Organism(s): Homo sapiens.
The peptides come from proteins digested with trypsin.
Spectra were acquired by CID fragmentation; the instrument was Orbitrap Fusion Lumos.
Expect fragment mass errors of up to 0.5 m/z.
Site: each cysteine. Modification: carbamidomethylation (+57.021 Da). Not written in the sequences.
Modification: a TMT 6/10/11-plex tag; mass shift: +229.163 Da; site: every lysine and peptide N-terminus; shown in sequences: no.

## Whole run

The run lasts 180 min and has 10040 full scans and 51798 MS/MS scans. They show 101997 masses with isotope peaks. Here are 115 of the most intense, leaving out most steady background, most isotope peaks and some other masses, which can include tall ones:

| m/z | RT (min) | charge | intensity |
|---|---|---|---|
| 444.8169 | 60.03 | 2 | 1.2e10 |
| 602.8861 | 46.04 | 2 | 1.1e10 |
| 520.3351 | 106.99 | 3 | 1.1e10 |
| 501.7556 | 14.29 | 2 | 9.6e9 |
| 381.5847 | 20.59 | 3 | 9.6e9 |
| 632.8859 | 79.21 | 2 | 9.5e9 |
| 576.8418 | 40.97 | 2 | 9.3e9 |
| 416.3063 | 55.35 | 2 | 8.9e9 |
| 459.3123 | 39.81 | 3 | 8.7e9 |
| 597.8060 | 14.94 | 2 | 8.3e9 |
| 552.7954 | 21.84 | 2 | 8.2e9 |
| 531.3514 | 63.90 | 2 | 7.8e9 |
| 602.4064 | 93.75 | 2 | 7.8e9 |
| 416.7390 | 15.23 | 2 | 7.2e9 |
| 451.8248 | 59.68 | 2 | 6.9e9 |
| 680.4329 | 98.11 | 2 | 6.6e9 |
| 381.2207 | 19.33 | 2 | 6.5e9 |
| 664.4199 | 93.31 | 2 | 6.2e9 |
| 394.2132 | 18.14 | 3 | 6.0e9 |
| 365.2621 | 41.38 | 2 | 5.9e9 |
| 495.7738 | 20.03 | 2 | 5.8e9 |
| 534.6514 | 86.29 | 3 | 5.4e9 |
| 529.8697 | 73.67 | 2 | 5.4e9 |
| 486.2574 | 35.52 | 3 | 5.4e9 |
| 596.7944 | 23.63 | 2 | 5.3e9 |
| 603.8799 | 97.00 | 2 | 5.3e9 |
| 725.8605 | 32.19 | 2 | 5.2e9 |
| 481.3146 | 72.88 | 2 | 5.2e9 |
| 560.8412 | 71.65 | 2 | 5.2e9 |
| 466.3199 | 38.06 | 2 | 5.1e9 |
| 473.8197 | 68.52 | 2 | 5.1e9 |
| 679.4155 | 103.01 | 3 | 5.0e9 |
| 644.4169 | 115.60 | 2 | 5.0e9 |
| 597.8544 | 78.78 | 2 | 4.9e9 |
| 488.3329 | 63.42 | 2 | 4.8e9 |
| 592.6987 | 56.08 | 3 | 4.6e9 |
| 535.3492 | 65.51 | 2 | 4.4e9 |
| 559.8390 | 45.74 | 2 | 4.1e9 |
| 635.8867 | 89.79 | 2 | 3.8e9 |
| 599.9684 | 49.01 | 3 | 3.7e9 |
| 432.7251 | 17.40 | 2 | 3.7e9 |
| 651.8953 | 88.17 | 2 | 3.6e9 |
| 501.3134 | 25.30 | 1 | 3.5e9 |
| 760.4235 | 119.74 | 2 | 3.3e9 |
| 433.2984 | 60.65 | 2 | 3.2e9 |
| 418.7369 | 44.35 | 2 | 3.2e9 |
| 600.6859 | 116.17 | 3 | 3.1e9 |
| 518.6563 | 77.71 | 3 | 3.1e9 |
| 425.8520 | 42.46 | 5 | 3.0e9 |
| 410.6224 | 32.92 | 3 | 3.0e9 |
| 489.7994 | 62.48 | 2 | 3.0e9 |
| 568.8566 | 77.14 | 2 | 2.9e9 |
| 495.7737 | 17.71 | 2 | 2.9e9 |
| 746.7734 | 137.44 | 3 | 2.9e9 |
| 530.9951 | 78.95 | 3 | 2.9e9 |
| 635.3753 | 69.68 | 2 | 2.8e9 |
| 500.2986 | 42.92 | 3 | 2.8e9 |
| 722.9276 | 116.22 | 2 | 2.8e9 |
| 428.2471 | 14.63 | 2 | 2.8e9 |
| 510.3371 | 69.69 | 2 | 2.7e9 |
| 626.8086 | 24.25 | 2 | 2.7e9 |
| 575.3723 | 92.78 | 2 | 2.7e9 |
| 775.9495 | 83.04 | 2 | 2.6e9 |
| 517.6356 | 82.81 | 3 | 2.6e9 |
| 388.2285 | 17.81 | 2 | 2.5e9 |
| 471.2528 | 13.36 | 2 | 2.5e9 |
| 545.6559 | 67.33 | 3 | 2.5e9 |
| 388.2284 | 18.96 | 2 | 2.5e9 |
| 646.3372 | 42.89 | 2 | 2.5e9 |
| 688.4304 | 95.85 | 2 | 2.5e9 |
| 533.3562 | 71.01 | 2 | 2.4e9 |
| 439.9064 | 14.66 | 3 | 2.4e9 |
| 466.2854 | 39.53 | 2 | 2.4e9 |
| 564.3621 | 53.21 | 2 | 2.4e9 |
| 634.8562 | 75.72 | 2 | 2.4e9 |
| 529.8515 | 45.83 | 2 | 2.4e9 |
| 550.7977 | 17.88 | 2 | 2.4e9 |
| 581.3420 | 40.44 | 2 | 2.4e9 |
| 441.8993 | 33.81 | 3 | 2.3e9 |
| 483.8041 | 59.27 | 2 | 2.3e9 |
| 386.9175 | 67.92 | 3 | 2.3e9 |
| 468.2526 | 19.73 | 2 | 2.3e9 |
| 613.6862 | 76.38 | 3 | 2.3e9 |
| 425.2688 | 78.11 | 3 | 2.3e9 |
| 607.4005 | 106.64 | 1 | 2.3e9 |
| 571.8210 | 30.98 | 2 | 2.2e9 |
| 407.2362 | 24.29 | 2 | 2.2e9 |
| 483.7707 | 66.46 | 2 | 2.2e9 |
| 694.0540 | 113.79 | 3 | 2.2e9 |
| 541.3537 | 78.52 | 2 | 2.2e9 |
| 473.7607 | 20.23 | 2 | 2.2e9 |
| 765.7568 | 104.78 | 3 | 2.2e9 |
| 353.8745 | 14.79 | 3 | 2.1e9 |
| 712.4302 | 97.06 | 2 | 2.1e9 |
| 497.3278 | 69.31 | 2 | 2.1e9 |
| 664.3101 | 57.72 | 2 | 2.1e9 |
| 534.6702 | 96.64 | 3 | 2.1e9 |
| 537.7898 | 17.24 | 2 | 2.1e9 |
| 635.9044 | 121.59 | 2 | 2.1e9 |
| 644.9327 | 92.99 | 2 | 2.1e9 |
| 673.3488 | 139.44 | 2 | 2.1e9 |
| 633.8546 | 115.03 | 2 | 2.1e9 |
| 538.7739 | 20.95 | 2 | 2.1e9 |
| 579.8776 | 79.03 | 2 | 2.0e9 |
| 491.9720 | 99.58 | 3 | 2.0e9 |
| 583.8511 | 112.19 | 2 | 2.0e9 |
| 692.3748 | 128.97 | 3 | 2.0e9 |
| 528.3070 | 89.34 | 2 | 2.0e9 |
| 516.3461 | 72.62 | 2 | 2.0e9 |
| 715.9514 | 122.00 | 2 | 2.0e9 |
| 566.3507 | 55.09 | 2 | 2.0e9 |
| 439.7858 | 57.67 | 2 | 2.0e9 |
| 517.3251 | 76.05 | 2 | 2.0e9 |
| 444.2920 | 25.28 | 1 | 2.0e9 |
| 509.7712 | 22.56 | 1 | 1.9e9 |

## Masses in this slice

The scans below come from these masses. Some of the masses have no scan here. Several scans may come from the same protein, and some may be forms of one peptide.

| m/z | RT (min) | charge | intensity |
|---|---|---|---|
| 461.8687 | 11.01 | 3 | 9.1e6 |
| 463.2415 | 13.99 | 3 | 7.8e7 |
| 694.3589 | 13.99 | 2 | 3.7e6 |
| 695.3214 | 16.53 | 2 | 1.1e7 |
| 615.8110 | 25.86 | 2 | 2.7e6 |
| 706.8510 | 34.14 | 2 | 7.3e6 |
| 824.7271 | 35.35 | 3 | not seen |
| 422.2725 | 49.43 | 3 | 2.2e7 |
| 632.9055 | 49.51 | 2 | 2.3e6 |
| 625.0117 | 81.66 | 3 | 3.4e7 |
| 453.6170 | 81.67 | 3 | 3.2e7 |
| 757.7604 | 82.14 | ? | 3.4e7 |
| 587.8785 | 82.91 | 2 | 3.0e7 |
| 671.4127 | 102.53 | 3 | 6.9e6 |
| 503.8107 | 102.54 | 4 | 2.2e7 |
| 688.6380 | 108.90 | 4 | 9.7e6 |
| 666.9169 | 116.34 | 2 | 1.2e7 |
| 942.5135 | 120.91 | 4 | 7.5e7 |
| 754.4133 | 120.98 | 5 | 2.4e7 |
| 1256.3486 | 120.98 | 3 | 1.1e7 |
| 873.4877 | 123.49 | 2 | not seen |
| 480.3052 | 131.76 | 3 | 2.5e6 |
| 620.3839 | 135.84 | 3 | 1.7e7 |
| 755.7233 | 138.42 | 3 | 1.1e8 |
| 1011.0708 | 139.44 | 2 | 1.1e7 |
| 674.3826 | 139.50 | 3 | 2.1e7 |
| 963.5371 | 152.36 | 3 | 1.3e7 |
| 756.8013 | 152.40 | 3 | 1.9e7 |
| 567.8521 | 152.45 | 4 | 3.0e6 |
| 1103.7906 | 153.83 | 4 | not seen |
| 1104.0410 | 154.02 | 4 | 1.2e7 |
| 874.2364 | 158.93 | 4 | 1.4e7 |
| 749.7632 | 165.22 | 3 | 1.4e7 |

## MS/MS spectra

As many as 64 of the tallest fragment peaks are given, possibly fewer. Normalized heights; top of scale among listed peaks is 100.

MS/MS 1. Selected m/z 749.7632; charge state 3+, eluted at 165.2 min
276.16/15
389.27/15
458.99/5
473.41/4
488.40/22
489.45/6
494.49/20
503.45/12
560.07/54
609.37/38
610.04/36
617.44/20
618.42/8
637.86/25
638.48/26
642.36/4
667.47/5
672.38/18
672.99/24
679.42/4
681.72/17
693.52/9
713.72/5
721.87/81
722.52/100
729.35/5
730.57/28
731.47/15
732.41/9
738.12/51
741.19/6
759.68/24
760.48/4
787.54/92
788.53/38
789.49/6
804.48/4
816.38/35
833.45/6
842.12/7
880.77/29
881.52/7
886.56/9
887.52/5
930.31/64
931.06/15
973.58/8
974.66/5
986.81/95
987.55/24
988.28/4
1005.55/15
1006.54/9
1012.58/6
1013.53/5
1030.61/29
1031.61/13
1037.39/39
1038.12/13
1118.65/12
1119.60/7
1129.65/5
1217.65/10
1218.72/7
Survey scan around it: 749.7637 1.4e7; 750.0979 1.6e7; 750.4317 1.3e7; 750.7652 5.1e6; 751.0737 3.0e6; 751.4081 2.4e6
Identified fragments:
276.16	y2
389.27	y3
488.40	y4
617.44	y5
730.57	y6
787.54	y7
886.56	y8
973.58	y9
1030.61	y10
1129.65	y11
833.45	b5
1005.55	b7
503.45	b7^2
1118.65	b8
560.07	b8^2
1217.65	b9
609.37	b9^2
637.86	b10^2
681.72	b11^2
759.68	b13^2
816.38	b14^2
880.77	b15^2
930.31	b16^2
986.81	b17^2
1037.39	b18^2
987.55	b7-H2O
672.38	b11-H2O^2
721.87	b12-H2O^2
489.45	y4 M+1
618.42	y5 M+1
731.47	y6 M+1
788.53	y7 M+1
887.52	y8 M+1
974.66	y9 M+1
1006.54	b7 M+1
1031.61	y10 M+1
1119.60	b8 M+1
1218.72	b9 M+1
Top hit: FLDDITALVGSVGLEVITR 0.99
Protein: Dedicator of cytokinesis protein 6 (DOCK6, Q96HP0)

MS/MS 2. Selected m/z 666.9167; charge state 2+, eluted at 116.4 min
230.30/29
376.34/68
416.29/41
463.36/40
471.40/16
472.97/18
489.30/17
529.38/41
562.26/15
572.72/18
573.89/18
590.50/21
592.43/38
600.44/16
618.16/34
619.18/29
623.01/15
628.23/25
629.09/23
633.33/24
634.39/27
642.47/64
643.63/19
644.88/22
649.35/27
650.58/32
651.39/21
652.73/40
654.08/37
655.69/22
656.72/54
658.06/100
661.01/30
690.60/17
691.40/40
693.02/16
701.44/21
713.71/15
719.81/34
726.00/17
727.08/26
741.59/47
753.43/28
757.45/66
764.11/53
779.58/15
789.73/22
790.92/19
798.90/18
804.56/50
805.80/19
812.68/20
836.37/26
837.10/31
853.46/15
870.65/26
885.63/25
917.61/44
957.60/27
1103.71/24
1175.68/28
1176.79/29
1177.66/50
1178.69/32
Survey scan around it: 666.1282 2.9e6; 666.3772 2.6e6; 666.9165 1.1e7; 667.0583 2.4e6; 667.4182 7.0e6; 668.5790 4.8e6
Identified fragments:
376.34	y1
463.36	y2
592.43	y3
691.40	y4
804.56	y5
917.61	y6
416.29	b1
529.38	b2
642.47	b3
741.59	b4
870.65	b5
957.60	b6
658.06	p-H2O^2
643.63	b3 M+1
Top hit: WLLVESK 0.99
Protein: von Willebrand factor A domain-containing protein 8 (VWA8, A3KMH1)

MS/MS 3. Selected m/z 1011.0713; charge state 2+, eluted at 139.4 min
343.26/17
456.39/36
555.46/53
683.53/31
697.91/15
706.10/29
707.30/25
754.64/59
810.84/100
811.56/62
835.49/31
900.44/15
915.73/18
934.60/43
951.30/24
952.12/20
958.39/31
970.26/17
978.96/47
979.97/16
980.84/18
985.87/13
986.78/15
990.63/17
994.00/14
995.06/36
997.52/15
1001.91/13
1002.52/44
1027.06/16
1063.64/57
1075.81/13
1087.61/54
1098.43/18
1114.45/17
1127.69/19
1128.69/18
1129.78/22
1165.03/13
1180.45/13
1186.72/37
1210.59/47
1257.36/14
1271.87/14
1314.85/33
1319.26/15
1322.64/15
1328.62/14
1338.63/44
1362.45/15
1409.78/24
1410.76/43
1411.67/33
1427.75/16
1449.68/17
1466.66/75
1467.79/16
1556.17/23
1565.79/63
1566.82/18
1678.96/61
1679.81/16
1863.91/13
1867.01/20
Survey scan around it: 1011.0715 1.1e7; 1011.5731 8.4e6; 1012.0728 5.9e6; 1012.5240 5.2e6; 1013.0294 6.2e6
Identified fragments:
835.49	y6
934.60	y7
1063.64	y8
1210.59	y9
1338.63	y10
1466.66	y11
1565.79	y12
1678.96	y13
343.26	b1
456.39	b2
555.46	b3
683.53	b4
811.56	b5
958.39	b6
1087.61	b7
1186.72	b8
1314.85	b9
1427.75	b10
1556.17	b11
1449.68	y11-NH3
1409.78	b10-H2O
1002.52	p-H2O^2
1467.79	y11 M+1
1566.82	y12 M+1
1679.81	y13 M+1
Top hit: ILVQQFEVQLQQYR 0.99
Protein: Nucleoporin p58/p45 (NUP58, Q9BVL2)

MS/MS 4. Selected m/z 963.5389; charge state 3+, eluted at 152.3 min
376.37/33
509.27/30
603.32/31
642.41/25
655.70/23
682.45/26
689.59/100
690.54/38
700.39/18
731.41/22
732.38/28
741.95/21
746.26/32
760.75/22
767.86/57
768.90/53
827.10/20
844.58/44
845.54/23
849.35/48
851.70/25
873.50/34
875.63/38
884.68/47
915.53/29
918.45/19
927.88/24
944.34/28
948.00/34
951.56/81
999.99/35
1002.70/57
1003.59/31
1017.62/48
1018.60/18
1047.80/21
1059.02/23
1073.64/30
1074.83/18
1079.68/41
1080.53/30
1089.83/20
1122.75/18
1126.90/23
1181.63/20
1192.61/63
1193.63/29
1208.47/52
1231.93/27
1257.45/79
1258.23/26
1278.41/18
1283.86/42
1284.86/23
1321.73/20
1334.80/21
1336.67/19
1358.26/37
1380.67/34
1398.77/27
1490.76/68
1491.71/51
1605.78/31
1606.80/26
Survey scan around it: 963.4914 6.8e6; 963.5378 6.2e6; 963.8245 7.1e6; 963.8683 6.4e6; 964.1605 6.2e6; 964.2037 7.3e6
Identified fragments:
376.37	y1
603.32	y3
731.41	y4
844.58	y5
915.53	y6
1002.70	y7
1073.64	y8
1283.86	y10
642.41	y10^2
1398.77	y11
700.39	y11^2
849.35	y14^2
1192.61	b8
1490.76	b11
746.26	b11^2
1605.78	b12
944.34	b15^2
1257.45	b21^2
1079.68	b18^2 or b7
845.54	y5 M+1
1003.59	y7 M+1
1074.83	y8 M+1
1193.63	b8 M+1
1284.86	y10 M+1
1491.71	b11 M+1
1606.80	b12 M+1
Top hit: TEETLFEIQGIDPIASAIQNLK 0.99
Protein: TRAF family member-associated NF-kappa-B activator (TANK, Q92844)

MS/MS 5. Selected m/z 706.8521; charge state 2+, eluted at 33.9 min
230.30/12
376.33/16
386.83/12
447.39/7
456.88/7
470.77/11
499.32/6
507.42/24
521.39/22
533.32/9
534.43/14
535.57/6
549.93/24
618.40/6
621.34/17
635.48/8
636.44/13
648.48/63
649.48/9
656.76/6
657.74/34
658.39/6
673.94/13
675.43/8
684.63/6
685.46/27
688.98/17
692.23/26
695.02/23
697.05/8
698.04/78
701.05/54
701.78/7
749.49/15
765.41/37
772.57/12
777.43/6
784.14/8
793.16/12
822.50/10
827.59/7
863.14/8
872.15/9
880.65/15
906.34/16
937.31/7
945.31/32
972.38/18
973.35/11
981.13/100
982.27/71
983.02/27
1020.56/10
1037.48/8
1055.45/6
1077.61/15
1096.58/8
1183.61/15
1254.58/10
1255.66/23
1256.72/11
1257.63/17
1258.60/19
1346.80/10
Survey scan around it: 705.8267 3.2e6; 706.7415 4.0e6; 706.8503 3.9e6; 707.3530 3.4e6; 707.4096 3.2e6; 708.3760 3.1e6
Identified fragments:
507.42	y2
636.44	y3
765.41	y4
880.65	y5
1096.58	y7
533.32	b3
648.48	b4
777.43	b5
906.34	b6
1037.48	b7
618.40	y3-H2O
376.33	y1 or a2
698.04	p-H2O^2
649.48	b4 M+1
Top hit: SSEDEEMK 0.99
Protein: Zinc finger protein Rlf (RLF, Q13129)

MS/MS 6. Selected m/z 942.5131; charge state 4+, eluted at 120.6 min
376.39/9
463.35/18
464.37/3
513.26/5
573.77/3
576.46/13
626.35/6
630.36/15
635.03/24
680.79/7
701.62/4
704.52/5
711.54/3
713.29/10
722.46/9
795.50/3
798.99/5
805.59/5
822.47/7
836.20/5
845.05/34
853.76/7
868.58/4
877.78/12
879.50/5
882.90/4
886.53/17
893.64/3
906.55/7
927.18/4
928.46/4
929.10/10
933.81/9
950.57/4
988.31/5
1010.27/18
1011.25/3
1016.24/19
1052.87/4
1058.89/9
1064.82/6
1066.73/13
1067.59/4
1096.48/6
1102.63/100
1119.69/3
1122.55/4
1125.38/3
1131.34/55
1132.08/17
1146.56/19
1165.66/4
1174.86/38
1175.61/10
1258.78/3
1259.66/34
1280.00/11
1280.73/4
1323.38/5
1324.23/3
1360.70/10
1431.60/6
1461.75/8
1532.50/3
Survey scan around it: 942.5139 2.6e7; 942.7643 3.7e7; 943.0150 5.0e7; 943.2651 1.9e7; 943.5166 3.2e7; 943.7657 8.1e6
Identified fragments:
376.39	y1
463.35	y2
576.46	y3
704.52	y4
805.59	y5
906.55	y6
635.03	b8^2
798.99	b11^2
1010.27	b15^2
1066.73	b16^2
1131.34	b17^2
1174.86	b18^2
1280.00	b20^2
1323.38	b21^2
1431.60	b23^2
1532.50	b25^2
893.64	b7-H2O
464.37	y2 M+1
Top hit: VIDPVTGKPCAGTTYLESPLSSETTQLSK 0.99
Protein: Small ribosomal subunit protein uS17m (MRPS17, Q9Y2R5)

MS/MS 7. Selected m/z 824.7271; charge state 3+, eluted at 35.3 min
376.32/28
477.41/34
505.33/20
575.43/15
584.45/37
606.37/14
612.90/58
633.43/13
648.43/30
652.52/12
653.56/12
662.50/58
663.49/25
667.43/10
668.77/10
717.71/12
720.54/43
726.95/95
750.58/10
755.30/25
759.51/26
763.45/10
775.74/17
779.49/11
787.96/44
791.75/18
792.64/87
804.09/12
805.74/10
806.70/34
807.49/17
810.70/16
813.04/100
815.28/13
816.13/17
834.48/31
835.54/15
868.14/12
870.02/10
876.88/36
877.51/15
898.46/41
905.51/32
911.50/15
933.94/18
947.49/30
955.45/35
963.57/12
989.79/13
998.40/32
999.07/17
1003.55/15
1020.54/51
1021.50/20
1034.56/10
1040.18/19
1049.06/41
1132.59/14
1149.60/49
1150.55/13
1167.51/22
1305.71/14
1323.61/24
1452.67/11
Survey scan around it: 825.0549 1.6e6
Identified fragments:
376.32	y1
505.33	y2
633.43	y3
763.45	y12^2
813.04	y13^2
947.49	b7
1034.56	b8
668.77	b11^2
870.02	b15^2
1049.06	b18^2
1003.55	y7-H2O
667.43	y10-H2O^2
1040.18	b18-H2O^2
911.50	b16-H2O^2 or y15-H2O^2
Top hit: NSDSQSVSSNTDADTTQEK 0.98
Protein: Histone-lysine N-methyltransferase KMT5B (KMT5B, Q4FZB7)

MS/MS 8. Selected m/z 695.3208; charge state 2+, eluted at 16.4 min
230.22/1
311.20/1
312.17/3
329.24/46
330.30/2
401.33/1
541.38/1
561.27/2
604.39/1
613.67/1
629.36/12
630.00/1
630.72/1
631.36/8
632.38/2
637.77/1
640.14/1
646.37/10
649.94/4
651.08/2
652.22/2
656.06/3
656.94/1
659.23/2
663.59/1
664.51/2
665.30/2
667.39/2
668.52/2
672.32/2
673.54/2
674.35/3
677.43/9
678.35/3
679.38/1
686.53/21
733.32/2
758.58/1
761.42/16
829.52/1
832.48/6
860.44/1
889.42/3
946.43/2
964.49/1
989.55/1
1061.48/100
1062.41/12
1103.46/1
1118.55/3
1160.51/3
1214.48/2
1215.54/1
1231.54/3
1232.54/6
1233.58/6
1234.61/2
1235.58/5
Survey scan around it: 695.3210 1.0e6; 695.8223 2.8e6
Identified fragments:
329.24	y3
629.36	y7
632.38	b5
761.42	b6
832.48	b7
889.42	b8
946.43	b9
1061.48	b10
1118.55	b11
312.17	y3-NH3
686.53	p-H2O^2
1062.41	b10 M+1
Top hit: GGGCAEAGGDGPR 0.99
Protein: Zinc finger protein 316 (ZNF316, A6NFI3)

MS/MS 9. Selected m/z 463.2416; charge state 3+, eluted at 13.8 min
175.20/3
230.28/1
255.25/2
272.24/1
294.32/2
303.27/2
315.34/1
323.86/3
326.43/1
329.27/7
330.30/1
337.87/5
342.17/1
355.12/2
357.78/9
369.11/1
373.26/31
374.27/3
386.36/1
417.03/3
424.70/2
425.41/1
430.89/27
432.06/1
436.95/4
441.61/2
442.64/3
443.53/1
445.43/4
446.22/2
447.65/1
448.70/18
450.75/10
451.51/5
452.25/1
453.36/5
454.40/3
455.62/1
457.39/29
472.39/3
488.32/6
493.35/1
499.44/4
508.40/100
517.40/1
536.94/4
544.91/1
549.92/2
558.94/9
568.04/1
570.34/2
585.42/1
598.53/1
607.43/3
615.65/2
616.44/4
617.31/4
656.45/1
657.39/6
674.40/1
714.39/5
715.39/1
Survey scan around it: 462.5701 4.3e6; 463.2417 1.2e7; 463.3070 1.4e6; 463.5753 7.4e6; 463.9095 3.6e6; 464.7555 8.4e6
Identified fragments:
175.20	y1
373.26	y3
488.32	y4
714.39	y6
357.78	y6^2
337.87	b5^2
450.75	b7^2
508.40	b8^2
558.94	b9^2
607.43	b10^2
657.39	b5-NH3
457.39	p-H2O^3
374.27	y3 M+1
715.39	y6 M+1
Top hit: RGSGSPEDTPR 0.99
Protein: Dedicator of cytokinesis protein 6 (DOCK6, Q96HP0)

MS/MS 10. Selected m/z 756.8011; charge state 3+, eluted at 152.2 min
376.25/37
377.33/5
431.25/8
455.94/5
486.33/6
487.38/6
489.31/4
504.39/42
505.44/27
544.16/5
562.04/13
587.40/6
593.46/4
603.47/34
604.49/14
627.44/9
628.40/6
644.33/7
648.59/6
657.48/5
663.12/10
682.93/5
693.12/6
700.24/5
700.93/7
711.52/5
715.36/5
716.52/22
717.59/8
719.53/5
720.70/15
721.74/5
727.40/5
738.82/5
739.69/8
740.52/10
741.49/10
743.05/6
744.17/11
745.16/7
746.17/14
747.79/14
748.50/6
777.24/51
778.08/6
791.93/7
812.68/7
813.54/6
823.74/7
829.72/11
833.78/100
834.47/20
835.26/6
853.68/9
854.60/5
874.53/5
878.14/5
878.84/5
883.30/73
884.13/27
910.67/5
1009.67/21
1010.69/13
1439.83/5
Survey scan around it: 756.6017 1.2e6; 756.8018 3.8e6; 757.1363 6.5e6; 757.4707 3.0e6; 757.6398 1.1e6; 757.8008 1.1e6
Identified fragments:
376.25	y1
504.39	y2
603.47	y3
716.52	y4
829.72	y5
627.44	b4
740.52	b5
853.68	b6
910.67	b7
1009.67	b8
562.04	b9^2
663.12	b11^2
1439.83	b12
720.70	b12^2
777.24	b13^2
833.78	b14^2
883.30	b15^2
486.33	y2-H2O
711.52	b12-H2O^2
377.33	y1 M+1
604.49	y3 M+1
717.59	y4 M+1
854.60	b6 M+1
1010.69	b8 M+1
Top hit: QIGVLLGVLDSDIIVQK 0.99
Protein: Dyslexia-associated protein KIAA0319-like protein (KIAA0319L, Q8IZA0)

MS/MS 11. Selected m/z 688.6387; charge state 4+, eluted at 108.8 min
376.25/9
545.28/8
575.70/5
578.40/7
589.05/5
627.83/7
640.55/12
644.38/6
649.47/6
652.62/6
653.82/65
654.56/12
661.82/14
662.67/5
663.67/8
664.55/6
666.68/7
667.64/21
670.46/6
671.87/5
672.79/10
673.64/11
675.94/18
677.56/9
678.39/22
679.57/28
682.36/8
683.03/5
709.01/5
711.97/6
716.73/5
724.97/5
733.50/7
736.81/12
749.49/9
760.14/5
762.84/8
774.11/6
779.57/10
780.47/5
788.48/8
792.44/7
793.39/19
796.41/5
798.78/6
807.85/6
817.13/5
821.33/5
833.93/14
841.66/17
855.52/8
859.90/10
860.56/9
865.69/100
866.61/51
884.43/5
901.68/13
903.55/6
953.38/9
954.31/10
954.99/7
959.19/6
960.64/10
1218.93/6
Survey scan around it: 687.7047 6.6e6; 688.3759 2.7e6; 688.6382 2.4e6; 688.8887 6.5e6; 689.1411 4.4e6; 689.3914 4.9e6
Identified fragments:
376.25	y1
733.50	y2
578.40	y6^2
736.81	y9^2
653.82	y11^3
779.57	y14^3
678.39	b4
793.39	b5
640.55	b7^2
675.94	b8^2
749.49	b9^2
545.28	b3-H2O
Top hit: GEFDDKEAFVTSAYKK 0.99
Protein: Nuclear speckle splicing regulatory protein 1 (NSRP1, Q9H0G5)

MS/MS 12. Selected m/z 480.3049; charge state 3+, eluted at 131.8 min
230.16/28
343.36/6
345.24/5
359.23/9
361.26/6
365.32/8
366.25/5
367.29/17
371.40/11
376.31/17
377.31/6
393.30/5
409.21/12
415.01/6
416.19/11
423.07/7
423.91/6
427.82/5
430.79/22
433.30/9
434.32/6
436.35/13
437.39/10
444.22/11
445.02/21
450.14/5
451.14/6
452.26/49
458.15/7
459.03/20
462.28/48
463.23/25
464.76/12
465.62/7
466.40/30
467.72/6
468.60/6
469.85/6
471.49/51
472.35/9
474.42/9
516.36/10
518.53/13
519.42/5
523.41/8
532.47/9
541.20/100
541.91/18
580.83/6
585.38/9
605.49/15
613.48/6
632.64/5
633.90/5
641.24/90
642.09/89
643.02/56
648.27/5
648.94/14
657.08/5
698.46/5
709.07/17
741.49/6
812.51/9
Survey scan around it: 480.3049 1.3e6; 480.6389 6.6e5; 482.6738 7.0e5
Identified fragments: no ion series assigned
Top hit: unidentified

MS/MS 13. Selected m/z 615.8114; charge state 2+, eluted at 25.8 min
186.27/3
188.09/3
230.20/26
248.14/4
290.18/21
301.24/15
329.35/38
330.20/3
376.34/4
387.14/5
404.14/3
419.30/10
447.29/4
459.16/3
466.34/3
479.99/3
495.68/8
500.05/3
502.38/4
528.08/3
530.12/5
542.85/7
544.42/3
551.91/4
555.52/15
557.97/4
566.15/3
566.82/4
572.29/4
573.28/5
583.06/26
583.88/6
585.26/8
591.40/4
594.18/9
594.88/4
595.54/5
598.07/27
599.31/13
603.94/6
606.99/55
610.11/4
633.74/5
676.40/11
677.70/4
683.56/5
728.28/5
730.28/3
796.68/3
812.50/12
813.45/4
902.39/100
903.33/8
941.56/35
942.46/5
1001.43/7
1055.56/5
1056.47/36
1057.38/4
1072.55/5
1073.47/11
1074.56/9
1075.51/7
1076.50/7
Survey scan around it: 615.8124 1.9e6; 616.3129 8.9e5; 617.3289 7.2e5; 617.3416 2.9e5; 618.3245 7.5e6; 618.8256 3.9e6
Identified fragments:
290.18	y2
419.30	y3
676.40	y5
902.39	y7
329.35	b1
555.52	b3
683.56	b4
812.50	b5
941.56	b6
1056.47	b7
301.24	a1
606.99	p-H2O^2
813.45	b5 M+1
903.33	y7 M+1
942.46	b6 M+1
1057.38	b7 M+1
Top hit: VPEQEEDR 0.98
Protein: Tetratricopeptide repeat protein 7A (TTC7A, Q9ULT0)

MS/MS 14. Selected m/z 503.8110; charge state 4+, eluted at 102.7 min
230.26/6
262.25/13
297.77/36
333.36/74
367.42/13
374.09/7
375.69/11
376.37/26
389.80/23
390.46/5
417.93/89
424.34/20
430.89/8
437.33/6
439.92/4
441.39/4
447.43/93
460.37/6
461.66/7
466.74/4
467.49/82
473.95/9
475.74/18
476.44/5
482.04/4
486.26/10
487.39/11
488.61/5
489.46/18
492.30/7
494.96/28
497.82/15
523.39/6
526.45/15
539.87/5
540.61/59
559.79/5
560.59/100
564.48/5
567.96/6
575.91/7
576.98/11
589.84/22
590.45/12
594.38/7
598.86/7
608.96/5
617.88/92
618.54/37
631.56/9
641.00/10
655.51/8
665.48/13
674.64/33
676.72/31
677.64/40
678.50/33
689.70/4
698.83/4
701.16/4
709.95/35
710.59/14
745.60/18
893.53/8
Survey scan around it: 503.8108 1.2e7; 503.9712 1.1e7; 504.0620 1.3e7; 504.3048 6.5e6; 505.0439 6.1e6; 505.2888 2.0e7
Identified fragments:
376.37	y1
367.42	y2^2
417.93	y3^2
467.49	y4^2
560.59	y5^2
617.88	y6^2
674.64	y7^2
709.95	y8^2
473.95	y8^3
745.60	y9^2
424.34	b2
523.39	b3
262.25	b3^2
594.38	b4
297.77	b4^2
665.48	b5
333.36	b5^2
389.80	b6^2
893.53	b7
447.43	b7^2
540.61	b8^2
589.84	b9^2
631.56	b10-H2O^2
Top hit: GHVAALDWVTKK 0.99
Protein: WD repeat-containing protein 46 (WDR46, O15213)

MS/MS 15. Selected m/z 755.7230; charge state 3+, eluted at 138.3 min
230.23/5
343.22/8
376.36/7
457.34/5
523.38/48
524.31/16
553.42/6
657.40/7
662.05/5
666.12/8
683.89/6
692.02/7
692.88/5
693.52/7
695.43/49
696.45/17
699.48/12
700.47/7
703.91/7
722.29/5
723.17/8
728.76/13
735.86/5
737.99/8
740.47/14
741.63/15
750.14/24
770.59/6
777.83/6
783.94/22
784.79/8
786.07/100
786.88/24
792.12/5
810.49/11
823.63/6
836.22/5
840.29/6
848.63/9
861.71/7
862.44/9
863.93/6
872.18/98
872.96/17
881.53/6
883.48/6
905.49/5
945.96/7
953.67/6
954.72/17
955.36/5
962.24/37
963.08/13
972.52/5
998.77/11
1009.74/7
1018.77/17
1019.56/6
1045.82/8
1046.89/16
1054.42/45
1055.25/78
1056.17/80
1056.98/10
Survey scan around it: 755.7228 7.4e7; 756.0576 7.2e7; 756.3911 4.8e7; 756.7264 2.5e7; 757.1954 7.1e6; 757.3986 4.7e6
Identified fragments: no ion series assigned
Top hit: not identified

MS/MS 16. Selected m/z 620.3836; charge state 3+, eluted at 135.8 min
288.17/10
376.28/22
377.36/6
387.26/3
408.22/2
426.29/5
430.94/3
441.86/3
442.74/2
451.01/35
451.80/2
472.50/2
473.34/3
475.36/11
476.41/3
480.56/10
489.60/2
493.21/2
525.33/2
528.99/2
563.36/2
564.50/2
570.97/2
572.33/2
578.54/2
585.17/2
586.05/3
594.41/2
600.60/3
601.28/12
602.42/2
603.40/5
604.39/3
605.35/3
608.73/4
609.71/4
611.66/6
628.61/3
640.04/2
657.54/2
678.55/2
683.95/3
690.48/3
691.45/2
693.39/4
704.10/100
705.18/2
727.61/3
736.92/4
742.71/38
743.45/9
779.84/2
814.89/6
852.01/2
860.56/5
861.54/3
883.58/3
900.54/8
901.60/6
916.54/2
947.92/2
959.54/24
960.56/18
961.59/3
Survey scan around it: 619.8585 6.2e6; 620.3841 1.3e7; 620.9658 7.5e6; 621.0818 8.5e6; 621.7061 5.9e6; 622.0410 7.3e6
Identified fragments:
376.28	y1
475.36	y2
603.40	y3
900.54	y6
451.01	y6^2
860.56	b6
959.54	b7
480.56	b7^2
742.71	b12^2
476.41	y2 M+1
861.54	b6 M+1
901.60	y6 M+1
960.56	b7 M+1
Top hit: FIAELGVPLSQVK 0.99
Protein: Transcriptional regulator Kaiso (ZBTB33, Q86T24)

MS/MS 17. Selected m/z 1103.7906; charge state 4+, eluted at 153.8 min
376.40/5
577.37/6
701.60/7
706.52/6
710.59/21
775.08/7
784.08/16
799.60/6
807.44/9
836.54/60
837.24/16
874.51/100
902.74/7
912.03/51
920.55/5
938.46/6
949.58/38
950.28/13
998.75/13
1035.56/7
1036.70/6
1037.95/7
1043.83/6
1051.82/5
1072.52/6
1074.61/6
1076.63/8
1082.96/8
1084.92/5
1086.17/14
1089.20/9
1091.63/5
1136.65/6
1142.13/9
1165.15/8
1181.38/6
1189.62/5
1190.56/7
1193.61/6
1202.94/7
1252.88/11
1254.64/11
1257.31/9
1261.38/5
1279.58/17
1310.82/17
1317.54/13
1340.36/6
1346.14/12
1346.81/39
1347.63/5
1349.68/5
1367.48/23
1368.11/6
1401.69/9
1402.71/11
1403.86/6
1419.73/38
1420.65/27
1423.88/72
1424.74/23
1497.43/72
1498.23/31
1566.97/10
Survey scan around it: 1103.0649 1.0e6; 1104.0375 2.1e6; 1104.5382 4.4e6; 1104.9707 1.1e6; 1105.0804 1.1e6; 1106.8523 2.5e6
Identified fragments:
376.40	y1
577.37	y3
706.52	y4
807.44	y5
920.55	y6
1035.56	y7
1136.65	y8
1193.61	y9
1419.73	y11
710.59	y11^2
1566.97	y12
784.08	y12^2
1084.92	b15^2
836.54	b18^3
1310.82	b19^2
874.51	b19^3
912.03	b20^3
1423.88	b21^2
949.58	b21^3
1497.43	b22^2
998.75	b22^3
1165.15	b27^3
1279.58	b30^3
1317.54	b31^3
1401.69	y11-H2O
1402.71	y11-NH3
1349.68	b9-H2O
1367.48	b9 or b20^2
1403.86	y11-NH3 M+1
1420.65	y11 M+1
Top hit: SHFEDMIDYFCDIHEPLQLLIFPEGTDLTENSK 0.99
Protein: Lysocardiolipin acyltransferase 1 (LCLAT1, Q6UWP7)

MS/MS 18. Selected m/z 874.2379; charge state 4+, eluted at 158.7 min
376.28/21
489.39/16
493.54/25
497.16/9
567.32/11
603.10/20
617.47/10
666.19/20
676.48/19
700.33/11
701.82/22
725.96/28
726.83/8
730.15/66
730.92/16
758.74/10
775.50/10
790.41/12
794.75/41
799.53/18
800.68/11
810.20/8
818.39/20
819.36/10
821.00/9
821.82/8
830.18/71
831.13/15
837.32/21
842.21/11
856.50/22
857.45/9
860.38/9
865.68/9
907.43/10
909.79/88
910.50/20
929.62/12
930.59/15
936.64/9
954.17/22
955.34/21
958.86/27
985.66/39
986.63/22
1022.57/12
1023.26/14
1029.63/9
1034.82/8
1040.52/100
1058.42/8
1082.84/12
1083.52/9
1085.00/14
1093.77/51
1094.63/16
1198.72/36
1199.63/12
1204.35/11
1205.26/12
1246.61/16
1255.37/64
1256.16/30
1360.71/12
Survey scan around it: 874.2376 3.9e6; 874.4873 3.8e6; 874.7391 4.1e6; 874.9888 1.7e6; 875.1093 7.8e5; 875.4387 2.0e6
Identified fragments: no ion series assigned
Top hit: unidentified

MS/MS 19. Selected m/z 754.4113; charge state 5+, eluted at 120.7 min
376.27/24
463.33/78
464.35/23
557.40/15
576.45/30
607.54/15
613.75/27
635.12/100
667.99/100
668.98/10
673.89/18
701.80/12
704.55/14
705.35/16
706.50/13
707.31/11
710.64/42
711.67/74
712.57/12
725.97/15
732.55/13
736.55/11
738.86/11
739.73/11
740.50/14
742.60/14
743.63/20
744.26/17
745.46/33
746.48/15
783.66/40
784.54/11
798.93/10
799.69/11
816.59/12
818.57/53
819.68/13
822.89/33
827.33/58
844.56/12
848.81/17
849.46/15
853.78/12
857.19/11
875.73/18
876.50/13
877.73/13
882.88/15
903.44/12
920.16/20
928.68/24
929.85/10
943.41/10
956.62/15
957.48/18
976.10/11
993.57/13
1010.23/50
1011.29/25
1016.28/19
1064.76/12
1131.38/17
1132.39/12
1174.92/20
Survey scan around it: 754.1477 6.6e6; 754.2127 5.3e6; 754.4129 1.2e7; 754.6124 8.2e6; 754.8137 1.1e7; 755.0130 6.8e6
Identified fragments:
376.27	y1
463.33	y2
576.45	y3
704.55	y4
710.64	y11^2
818.57	y13^2
956.62	y15^2
557.40	b3
635.12	b8^2
798.93	b11^2
827.33	b12^2
928.68	b14^2
1010.23	b15^2
1131.38	b17^2
1174.92	b18^2
464.35	y2 M+1
Top hit: VIDPVTGKPCAGTTYLESPLSSETTQLSK via the M+1 peak 0.85 / another sequence or form 0.15
Protein: Small ribosomal subunit protein uS17m (MRPS17, Q9Y2R5)

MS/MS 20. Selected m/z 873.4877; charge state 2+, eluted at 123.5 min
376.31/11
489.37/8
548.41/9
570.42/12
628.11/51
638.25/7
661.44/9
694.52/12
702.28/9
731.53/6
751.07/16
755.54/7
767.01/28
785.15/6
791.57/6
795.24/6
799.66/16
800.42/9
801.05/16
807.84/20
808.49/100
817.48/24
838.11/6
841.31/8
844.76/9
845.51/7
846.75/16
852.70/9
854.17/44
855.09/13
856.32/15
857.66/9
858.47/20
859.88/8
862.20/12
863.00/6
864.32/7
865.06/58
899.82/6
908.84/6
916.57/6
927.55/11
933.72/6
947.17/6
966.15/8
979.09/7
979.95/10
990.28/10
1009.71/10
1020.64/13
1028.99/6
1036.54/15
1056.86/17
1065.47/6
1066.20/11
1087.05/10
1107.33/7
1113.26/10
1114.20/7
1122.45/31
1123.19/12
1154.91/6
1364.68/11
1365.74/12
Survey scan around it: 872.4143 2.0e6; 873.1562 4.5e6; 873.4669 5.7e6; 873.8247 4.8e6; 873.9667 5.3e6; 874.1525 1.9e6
Identified fragments: no ion series assigned
Top hit: unknown

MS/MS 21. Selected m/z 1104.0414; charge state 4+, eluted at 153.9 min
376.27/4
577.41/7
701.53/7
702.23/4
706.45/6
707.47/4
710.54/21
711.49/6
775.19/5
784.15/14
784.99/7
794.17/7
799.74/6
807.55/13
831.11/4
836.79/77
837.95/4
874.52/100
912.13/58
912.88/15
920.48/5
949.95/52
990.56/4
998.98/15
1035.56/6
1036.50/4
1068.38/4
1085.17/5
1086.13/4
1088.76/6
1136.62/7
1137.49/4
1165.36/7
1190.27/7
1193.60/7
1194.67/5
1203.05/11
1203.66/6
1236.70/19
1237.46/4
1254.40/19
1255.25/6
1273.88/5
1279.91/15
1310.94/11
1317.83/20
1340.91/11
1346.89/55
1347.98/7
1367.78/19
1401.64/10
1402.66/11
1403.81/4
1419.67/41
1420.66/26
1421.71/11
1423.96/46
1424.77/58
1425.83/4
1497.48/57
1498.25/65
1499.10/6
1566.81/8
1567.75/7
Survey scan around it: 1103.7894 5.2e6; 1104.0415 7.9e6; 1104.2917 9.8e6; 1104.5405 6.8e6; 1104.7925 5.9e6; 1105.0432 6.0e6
Identified fragments:
376.27	y1
577.41	y3
706.45	y4
807.55	y5
920.48	y6
1035.56	y7
1136.62	y8
1193.60	y9
1419.67	y11
710.54	y11^2
1566.81	y12
784.15	y12^2
1367.78	b9
1085.17	b15^2
1254.40	b18^2
836.79	b18^3
1310.94	b19^2
874.52	b19^3
912.13	b20^3
1423.96	b21^2
949.95	b21^3
1497.48	b22^2
998.98	b22^3
1203.05	b28^3
1236.70	b29^3
1401.64	y11-H2O
1402.66	y11-NH3
1036.50	y7 M+1
1137.49	y8 M+1
1194.67	y9 M+1
1403.81	y11-NH3 M+1
1420.66	y11 M+1
1567.75	y12 M+1
Top hit: SHFEDMIDYFCDIHEPLQLLIFPEGTDLTENSK via the M+1 peak 0.95
Protein: Lysocardiolipin acyltransferase 1 (LCLAT1, Q6UWP7)

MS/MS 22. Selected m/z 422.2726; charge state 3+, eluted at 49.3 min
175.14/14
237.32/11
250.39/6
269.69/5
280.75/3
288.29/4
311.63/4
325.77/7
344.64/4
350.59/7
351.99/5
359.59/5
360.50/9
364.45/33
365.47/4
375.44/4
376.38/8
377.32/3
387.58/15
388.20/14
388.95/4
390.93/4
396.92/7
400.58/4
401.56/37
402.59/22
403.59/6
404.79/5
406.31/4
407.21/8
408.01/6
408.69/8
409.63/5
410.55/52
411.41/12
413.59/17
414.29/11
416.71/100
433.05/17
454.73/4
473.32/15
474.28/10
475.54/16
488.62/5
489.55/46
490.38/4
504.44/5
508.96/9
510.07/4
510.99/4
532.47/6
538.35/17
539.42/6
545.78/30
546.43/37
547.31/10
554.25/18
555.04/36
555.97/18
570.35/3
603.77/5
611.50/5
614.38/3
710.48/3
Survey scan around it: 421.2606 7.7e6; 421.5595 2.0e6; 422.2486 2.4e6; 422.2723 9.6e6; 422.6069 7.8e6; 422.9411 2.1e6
Identified fragments:
175.14	y1
288.29	y2
401.56	y3
538.35	y4
364.45	b4^2
433.05	b5^2
489.55	b6^2
545.78	b7^2
416.71	p-H2O^3
539.42	y4 M+1
Top hit: IRVEHIIR 0.90
Protein: IST1 homolog (IST1, P53990)

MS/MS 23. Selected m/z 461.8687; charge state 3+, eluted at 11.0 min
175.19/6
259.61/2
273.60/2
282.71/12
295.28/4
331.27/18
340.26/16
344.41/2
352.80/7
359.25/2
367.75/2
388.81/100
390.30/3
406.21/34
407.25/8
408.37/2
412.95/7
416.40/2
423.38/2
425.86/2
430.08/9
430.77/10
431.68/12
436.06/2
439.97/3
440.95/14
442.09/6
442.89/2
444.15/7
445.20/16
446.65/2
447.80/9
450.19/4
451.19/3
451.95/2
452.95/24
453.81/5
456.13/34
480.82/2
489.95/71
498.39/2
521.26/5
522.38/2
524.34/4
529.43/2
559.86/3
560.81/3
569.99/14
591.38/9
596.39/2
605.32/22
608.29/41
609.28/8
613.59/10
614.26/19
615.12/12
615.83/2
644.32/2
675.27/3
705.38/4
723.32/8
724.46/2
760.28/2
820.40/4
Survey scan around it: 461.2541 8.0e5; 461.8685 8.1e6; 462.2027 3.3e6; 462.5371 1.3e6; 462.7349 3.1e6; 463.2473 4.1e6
Identified fragments:
175.19	y1
406.21	y3
521.26	y4
608.29	y5
723.32	y6
390.30	b1
331.27	b3^2
388.81	b4^2
489.95	b6^2
569.99	b7^2
605.32	b8^2
644.32	b3-NH3
456.13	p-H2O^3
407.25	y3 M+1
522.38	y4 M+1
609.28	y5 M+1
724.46	y6 M+1
Top hit: CRDDSDCAR 0.99
Protein: Disintegrin and metalloproteinase domain-containing protein 10 (ADAM10, O14672)

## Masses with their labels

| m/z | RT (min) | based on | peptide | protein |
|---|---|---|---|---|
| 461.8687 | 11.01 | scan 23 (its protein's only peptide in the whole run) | CRDDSDCAR | ADAM10 (rests on one peptide) |
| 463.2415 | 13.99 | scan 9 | RGSGSPEDTPR | DOCK6 |
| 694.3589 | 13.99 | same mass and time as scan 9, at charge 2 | RGSGSPEDTPR | DOCK6 |
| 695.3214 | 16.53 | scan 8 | GGGCAEAGGDGPR | ZNF316 |
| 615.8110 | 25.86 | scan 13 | VPEQEEDR | TTC7A |
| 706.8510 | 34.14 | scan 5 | SSEDEEMK | RLF |
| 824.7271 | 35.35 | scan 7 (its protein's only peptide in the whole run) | NSDSQSVSSNTDADTTQEK | KMT5B (rests on one peptide) |
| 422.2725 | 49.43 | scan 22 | IRVEHIIR | IST1 |
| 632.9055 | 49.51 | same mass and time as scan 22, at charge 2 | IRVEHIIR | IST1 |
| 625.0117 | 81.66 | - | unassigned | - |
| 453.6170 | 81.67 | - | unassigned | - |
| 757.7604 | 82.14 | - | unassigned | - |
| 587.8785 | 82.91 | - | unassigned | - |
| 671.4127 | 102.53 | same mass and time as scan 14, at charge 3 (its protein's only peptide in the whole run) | GHVAALDWVTKK | WDR46 (rests on one peptide) |
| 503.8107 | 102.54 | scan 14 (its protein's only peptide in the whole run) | GHVAALDWVTKK | WDR46 (rests on one peptide) |
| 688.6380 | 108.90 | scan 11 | GEFDDKEAFVTSAYKK | NSRP1 |
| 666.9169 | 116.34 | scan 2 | WLLVESK | VWA8 |
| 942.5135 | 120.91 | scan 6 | VIDPVTGKPCAGTTYLESPLSSETTQLSK | MRPS17 |
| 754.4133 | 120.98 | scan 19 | VIDPVTGKPCAGTTYLESPLSSETTQLSK via the M+1 peak | MRPS17 |
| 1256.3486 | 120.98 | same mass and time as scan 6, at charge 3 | VIDPVTGKPCAGTTYLESPLSSETTQLSK | MRPS17 |
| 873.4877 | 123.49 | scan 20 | unassigned | - |
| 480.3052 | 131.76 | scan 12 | unassigned | - |
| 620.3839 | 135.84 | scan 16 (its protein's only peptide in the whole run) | FIAELGVPLSQVK | ZBTB33 (rests on one peptide) |
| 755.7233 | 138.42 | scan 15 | unassigned | - |
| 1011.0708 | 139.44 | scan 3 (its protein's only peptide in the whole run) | ILVQQFEVQLQQYR | NUP58 (rests on one peptide) |
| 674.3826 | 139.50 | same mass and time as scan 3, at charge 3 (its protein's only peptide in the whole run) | ILVQQFEVQLQQYR | NUP58 (rests on one peptide) |
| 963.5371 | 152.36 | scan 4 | TEETLFEIQGIDPIASAIQNLK | TANK |
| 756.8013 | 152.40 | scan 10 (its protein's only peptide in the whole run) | QIGVLLGVLDSDIIVQK | KIAA0319L (rests on one peptide) |
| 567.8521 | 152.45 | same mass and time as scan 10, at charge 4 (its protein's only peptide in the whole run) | QIGVLLGVLDSDIIVQK | KIAA0319L (rests on one peptide) |
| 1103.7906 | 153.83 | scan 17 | SHFEDMIDYFCDIHEPLQLLIFPEGTDLTENSK | LCLAT1 |
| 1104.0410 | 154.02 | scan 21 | SHFEDMIDYFCDIHEPLQLLIFPEGTDLTENSK via the M+1 peak | LCLAT1 |
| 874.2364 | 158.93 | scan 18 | unassigned | - |
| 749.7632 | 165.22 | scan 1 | FLDDITALVGSVGLEVITR | DOCK6 |

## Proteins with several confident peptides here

- Scans 1 and 9: 2 peptides of Dedicator of cytokinesis protein 6 (DOCK6, Q96HP0). These scans cover residues 174-184 and 964-982 of its 2047 residues.